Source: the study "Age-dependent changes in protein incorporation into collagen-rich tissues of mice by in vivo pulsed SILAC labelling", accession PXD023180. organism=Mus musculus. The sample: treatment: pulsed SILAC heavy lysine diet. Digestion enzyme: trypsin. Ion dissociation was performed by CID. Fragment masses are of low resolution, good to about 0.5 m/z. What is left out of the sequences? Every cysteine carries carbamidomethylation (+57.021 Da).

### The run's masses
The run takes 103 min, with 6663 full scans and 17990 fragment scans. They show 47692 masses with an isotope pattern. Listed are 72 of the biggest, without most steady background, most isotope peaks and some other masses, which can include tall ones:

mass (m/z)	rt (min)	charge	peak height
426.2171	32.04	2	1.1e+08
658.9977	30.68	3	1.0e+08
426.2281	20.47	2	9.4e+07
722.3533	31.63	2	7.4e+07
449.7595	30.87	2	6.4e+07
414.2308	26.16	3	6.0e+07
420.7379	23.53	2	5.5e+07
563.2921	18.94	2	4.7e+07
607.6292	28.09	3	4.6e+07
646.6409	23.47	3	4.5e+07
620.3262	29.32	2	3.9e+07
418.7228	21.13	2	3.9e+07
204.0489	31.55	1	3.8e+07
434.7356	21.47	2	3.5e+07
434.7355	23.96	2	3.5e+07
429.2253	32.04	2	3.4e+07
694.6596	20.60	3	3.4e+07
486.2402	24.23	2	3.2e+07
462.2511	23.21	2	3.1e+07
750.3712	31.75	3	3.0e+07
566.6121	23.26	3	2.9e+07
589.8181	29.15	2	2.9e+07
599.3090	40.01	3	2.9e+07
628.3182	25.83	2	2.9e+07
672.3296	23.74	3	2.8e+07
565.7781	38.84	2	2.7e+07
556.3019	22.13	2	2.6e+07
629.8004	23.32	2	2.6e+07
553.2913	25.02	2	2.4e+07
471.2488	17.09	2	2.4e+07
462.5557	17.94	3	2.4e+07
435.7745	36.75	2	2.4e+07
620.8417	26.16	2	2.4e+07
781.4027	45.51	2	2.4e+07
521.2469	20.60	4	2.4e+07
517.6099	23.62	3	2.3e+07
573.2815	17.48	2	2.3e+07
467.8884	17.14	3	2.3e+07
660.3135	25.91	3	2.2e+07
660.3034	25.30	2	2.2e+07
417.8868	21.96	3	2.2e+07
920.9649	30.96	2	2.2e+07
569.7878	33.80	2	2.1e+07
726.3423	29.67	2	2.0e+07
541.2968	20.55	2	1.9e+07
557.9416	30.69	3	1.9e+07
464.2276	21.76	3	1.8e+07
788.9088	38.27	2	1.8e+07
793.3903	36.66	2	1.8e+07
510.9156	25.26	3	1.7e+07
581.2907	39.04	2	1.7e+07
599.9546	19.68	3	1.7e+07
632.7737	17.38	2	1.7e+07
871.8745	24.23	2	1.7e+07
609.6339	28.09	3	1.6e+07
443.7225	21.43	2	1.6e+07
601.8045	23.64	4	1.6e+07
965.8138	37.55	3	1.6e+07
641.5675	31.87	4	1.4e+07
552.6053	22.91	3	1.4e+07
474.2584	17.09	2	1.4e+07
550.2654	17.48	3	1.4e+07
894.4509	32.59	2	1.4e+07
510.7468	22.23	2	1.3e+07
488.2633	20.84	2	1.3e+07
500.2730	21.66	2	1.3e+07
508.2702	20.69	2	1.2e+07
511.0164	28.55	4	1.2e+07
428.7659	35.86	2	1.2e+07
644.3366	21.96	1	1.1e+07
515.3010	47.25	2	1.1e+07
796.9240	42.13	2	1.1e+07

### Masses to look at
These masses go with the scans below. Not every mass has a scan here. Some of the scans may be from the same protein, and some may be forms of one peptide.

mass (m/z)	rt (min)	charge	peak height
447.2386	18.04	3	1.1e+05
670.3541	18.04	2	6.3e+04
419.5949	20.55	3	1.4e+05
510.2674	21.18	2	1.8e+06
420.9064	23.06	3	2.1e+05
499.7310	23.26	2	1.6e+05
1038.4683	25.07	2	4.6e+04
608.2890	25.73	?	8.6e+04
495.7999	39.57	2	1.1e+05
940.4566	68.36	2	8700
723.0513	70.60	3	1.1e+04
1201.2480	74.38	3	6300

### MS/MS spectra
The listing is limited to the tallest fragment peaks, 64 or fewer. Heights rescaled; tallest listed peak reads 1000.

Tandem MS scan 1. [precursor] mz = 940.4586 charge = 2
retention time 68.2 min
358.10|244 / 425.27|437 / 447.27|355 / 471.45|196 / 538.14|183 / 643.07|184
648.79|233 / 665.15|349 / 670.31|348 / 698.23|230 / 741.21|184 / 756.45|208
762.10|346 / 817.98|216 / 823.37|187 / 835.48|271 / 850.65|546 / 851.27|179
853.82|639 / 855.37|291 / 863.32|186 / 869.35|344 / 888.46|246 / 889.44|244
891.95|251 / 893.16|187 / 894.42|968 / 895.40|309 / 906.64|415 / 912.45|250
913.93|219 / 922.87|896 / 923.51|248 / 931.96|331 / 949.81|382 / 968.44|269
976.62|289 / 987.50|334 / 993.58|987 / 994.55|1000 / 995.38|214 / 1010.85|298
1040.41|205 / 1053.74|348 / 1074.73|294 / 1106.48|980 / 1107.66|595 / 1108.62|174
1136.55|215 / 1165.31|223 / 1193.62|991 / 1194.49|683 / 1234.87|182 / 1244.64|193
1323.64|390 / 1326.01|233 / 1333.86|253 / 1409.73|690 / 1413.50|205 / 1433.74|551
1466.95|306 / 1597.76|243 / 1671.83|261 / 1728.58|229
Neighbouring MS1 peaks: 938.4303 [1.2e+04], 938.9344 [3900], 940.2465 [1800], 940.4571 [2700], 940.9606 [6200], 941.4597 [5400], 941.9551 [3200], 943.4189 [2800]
Best candidate: LEDLSESIVNDFAYMK(+6.02)
How sure: almost certain
Assignments: 358.10 [b3]; 447.27 [y3]; 471.45 [b4]; 756.45 [b7-H2O]; 762.10 [y13 2+]; 894.42 [y7]; 895.40 [y7 isotope]; 968.44 [b9-H2O]; 993.58 [y8]; 1106.48 [y9]; 1107.66 [y9 isotope]; 1193.62 [y10]; 1194.49 [y10 isotope]; 1409.73 [y12]; 1433.74 [b13]

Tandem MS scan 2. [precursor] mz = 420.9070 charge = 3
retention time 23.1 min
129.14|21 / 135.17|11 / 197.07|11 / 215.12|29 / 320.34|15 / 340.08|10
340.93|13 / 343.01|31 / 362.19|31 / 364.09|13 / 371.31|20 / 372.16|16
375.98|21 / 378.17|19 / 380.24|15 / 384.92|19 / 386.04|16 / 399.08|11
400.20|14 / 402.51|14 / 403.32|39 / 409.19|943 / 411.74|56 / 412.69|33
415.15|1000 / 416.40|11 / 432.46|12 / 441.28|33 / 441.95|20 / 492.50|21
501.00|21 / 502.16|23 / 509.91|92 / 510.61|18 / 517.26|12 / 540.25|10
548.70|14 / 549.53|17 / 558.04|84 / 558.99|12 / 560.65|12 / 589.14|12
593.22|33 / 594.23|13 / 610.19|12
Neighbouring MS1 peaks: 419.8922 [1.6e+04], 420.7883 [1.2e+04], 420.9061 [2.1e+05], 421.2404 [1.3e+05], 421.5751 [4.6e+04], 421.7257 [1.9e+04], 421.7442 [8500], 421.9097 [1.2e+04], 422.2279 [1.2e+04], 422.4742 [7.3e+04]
Best candidate: EIHLEHNKLK
How sure: almost certain
Assignments: 129.14 [y1-H2O]; 215.12 [a2]; 362.19 [b3-H2O]; 415.15 [p-H2O 3+]; 441.28 [y7 2+]; 502.16 [y4]; 509.91 [y8 2+]; 558.04 [b9 2+]

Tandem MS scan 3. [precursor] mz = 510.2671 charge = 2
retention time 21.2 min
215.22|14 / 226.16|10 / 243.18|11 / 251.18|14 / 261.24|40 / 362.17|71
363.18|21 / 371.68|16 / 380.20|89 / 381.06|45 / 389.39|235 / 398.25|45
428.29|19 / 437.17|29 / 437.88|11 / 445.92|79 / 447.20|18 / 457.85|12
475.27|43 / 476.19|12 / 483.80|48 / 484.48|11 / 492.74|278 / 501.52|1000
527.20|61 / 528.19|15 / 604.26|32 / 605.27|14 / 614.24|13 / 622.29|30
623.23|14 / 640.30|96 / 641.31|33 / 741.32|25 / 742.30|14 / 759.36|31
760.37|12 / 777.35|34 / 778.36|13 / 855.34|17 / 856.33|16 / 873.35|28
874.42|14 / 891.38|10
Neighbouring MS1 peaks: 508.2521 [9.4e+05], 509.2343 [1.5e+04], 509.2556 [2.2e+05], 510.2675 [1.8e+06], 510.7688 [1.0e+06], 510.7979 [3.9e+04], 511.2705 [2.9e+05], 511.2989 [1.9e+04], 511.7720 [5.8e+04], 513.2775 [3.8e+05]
Best candidate: EIHLEHNK
How sure: almost certain
Assignments: 261.24 [y2]; 362.17 [b3-H2O]; 380.20 [b3]; 389.39 [y6 2+]; 398.25 [y3]; 445.92 [y7 2+]; 475.27 [b4-H2O]; 476.19 [b4-H2O isotope]; 501.52 [p-H2O 2+]; 527.20 [y4]; 528.19 [y4 isotope]; 604.26 [b5-H2O]; 605.27 [b5-H2O isotope]; 640.30 [y5]; 641.31 [y5 isotope]; 741.32 [b6-H2O]; 742.30 [b6-H2O isotope]; 777.35 [y6]; 778.36 [y6 isotope]; 873.35 [b7]; 874.42 [b7 isotope]

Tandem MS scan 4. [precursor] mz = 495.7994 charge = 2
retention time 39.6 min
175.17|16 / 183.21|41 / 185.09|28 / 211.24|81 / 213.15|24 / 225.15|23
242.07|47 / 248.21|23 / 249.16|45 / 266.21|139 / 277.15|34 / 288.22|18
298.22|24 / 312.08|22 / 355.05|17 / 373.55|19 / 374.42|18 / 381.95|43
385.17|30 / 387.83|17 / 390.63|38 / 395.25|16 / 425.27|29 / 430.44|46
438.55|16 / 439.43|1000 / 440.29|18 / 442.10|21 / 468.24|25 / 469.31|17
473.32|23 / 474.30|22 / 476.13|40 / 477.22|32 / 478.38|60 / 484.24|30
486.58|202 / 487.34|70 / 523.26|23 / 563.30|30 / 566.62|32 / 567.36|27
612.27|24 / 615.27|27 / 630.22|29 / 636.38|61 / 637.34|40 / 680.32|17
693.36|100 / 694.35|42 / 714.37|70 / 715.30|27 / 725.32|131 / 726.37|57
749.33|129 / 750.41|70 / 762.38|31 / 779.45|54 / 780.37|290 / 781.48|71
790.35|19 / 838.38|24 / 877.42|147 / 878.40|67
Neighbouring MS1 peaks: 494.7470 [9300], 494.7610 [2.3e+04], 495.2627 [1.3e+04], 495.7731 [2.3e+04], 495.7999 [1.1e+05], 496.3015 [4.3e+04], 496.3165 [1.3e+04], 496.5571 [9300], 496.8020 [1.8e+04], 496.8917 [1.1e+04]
Best candidate: IPSGLQELK(+6.02)
How sure: almost certain
Assignments: 211.24 [b2]; 248.21 [y2-H2O]; 249.16 [y2-NH3]; 266.21 [y2]; 298.22 [b3]; 395.25 [y3]; 439.43 [y8 2+]; 468.24 [b5]; 486.58 [p-H2O 2+]; 523.26 [y4]; 636.38 [y5]; 693.36 [y6]; 694.35 [y6 isotope]; 725.32 [b7]; 726.37 [b7 isotope]; 762.38 [y7-H2O]; 780.37 [y7]; 781.48 [y7 isotope]; 838.38 [b8]; 877.42 [y8]; 878.40 [y8 isotope]

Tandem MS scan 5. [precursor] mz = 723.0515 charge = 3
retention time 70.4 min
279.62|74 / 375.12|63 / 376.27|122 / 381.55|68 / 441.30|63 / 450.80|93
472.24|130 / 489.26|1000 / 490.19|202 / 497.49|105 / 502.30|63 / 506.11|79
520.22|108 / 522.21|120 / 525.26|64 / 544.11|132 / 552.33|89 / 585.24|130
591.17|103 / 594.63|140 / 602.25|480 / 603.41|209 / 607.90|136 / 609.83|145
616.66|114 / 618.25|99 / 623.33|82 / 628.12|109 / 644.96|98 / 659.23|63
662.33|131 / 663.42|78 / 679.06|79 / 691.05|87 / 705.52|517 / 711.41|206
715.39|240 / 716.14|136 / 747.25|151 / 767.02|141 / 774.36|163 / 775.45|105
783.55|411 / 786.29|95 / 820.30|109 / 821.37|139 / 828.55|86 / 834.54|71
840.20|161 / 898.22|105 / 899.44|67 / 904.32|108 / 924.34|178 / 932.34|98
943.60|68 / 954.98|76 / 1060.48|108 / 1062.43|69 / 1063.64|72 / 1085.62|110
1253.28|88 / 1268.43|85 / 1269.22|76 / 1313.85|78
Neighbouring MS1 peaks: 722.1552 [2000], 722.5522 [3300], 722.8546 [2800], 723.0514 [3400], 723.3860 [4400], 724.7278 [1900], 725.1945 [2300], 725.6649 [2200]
Best candidate: ENDFKGLTSLYALILNNNK
How sure: almost certain
Assignments: 375.12 [y3]; 472.24 [y4-NH3]; 489.26 [y4]; 490.19 [y4 isotope]; 506.11 [b4]; 585.24 [y5-NH3]; 602.25 [y5]; 603.41 [y5 isotope]; 715.39 [y6]; 774.36 [b14-H2O 2+]; 783.55 [b14 2+]; 786.29 [b7-H2O]; 828.55 [y7]; 840.20 [b15 2+]; 1062.43 [y9]; 1268.43 [b11]

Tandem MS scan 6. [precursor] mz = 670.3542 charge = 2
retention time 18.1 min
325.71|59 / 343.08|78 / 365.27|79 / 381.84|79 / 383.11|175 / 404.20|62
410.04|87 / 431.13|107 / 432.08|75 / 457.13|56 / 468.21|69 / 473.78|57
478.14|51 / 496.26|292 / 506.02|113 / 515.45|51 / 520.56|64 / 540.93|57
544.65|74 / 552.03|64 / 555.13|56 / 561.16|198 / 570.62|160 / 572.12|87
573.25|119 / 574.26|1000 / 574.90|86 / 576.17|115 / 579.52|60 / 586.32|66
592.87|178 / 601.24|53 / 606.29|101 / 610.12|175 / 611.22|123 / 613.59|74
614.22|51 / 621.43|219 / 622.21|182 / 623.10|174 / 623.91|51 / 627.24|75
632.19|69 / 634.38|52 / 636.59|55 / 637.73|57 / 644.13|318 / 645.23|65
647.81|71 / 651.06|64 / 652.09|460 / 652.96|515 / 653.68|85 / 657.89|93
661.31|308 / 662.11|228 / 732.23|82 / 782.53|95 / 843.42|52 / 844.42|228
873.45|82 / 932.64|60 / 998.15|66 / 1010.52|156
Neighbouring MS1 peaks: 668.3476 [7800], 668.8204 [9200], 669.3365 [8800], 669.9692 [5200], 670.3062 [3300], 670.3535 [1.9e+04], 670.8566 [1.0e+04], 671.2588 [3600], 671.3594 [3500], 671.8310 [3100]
Best candidate: NSQHK(+6.02)QDLTEK(+6.02)
How sure: almost certain
Assignments: 383.11 [y3]; 496.26 [y4]; 506.02 [y8 2+]; 601.24 [b5]; 661.31 [p-H2O 2+]; 844.42 [b7]; 873.45 [y7]; 1010.52 [y8]

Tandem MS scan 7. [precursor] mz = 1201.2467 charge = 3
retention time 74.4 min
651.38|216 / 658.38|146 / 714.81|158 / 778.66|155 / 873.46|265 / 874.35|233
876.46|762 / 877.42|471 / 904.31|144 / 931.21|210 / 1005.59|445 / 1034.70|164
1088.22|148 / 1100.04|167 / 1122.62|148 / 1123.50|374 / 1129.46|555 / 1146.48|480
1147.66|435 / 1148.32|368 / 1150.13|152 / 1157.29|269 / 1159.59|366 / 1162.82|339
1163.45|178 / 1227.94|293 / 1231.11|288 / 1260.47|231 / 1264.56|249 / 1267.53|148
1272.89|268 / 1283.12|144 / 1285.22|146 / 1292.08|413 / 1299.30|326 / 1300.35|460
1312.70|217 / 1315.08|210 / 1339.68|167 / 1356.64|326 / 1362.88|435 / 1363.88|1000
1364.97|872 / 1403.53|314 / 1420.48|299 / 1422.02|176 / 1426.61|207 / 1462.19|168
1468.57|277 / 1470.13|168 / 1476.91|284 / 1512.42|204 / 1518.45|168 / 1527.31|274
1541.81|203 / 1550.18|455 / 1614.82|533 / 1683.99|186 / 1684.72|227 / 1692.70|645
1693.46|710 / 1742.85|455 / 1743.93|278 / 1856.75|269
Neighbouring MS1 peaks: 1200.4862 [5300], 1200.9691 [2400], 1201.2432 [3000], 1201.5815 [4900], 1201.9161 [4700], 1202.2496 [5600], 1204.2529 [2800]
Best candidate: DTFKGMNALHVLEMSANPLENNGIEPGAFEGVTV
How sure: highly likely
Assignments: 651.38 [y6]; 873.46 [b16 2+]; 876.46 [y9]; 877.42 [y9 isotope]; 1005.59 [y10]; 1100.04 [b20 2+]; 1129.46 [y32 3+]; 1157.29 [b21 2+]; 1299.30 [b24 2+]; 1312.70 [y25 2+]; 1363.88 [b25 2+]; 1403.53 [y14]; 1462.19 [y28 2+]; 1518.45 [y29-H2O 2+]; 1527.31 [y29 2+]; 1550.18 [b29 2+]; 1692.70 [b32 2+]; 1742.85 [y17 or b33 2+]; 1856.75 [y18]

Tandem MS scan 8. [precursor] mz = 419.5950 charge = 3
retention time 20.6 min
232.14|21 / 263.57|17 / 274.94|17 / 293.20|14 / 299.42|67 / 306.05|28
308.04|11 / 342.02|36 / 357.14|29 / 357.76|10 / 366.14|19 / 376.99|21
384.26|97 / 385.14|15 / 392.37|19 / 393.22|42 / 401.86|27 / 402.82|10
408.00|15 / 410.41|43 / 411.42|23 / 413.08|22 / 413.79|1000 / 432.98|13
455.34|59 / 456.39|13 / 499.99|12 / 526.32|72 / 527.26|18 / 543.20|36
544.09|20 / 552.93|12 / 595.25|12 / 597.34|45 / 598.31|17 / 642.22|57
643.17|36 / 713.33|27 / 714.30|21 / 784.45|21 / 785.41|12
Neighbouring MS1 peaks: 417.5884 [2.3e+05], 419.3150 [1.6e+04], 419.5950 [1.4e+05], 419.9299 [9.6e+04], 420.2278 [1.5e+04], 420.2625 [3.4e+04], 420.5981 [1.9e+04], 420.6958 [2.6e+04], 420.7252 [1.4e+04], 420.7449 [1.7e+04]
Best candidate: EEK(+6.02)PAVAAAPK(+6.02)K(+6.02)
How sure: almost certain
Assignments: 299.42 [y6 2+]; 357.14 [b7-H2O 2+]; 384.26 [y3]; 385.14 [y3 isotope]; 393.22 [b3]; 401.86 [b8 2+]; 413.79 [p-H2O 3+]; 455.34 [y4]; 456.39 [y4 isotope]; 526.32 [y5]; 527.26 [y5 isotope]; 543.20 [b5-H2O]; 597.34 [y6]; 598.31 [y6 isotope]; 713.33 [b7-H2O]; 784.45 [b8-H2O]

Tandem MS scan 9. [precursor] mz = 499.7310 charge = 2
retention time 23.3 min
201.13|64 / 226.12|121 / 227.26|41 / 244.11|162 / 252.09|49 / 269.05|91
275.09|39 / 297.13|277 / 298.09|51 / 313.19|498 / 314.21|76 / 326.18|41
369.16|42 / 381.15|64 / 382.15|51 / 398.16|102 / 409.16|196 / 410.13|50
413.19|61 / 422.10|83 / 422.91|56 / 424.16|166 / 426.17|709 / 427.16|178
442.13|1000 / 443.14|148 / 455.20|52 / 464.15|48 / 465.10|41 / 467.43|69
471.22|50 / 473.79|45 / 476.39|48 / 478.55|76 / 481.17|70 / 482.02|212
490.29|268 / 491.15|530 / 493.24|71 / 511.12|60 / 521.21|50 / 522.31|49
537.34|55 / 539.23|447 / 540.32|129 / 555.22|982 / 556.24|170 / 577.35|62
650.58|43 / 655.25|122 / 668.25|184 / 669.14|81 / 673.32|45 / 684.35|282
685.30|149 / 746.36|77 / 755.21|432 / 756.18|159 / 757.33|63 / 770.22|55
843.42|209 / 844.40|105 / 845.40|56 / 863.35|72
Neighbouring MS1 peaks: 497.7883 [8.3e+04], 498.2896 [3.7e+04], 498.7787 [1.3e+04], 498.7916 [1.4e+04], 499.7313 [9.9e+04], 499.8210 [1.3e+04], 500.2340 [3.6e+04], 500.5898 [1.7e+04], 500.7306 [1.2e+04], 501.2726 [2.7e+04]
Best candidate: ENAELECK(+6.02)
How sure: almost certain
Assignments: 226.12 [b2-H2O]; 244.11 [b2]; 297.13 [b3-H2O]; 313.19 [y2]; 424.16 [y3-H2O]; 426.17 [b4-H2O]; 442.13 [y3]; 443.14 [y3 isotope]; 537.34 [y4-H2O]; 539.23 [b5-H2O]; 540.32 [b5-H2O isotope]; 555.22 [y4]; 556.24 [y4 isotope]; 668.25 [b6-H2O]; 669.14 [b6-H2O isotope]; 684.35 [y5]; 685.30 [y5 isotope]; 755.21 [y6]; 756.18 [y6 isotope]

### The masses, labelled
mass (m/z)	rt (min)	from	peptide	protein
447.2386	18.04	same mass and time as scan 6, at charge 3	NSQHK(+6.02)QDLTEK(+6.02)	Ckap4
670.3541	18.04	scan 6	NSQHK(+6.02)QDLTEK(+6.02)	Ckap4
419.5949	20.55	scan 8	EEK(+6.02)PAVAAAPK(+6.02)K(+6.02)	Cryab
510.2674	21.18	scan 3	EIHLEHNK	Aspn
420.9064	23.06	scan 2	EIHLEHNKLK	Aspn
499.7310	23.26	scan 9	ENAELECK(+6.02)	Krt33b (or a close relative)
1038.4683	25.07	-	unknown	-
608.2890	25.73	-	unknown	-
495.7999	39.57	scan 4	IPSGLQELK(+6.02)	Aspn
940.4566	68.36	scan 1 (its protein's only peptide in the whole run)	LEDLSESIVNDFAYMK(+6.02)	Tmed10 (rests on one peptide)
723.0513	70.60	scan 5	ENDFKGLTSLYALILNNNK	Aspn
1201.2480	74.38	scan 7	DTFKGMNALHVLEMSANPLENNGIEPGAFEGVTV	Aspn

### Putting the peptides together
- Scans 2, 3, 4, 5 and 7: 5 peptides of Asporin (Aspn, Q99MQ4). These scans cover residues 112-130, 182-215, 286-295 and 297-305 of its 373 residues.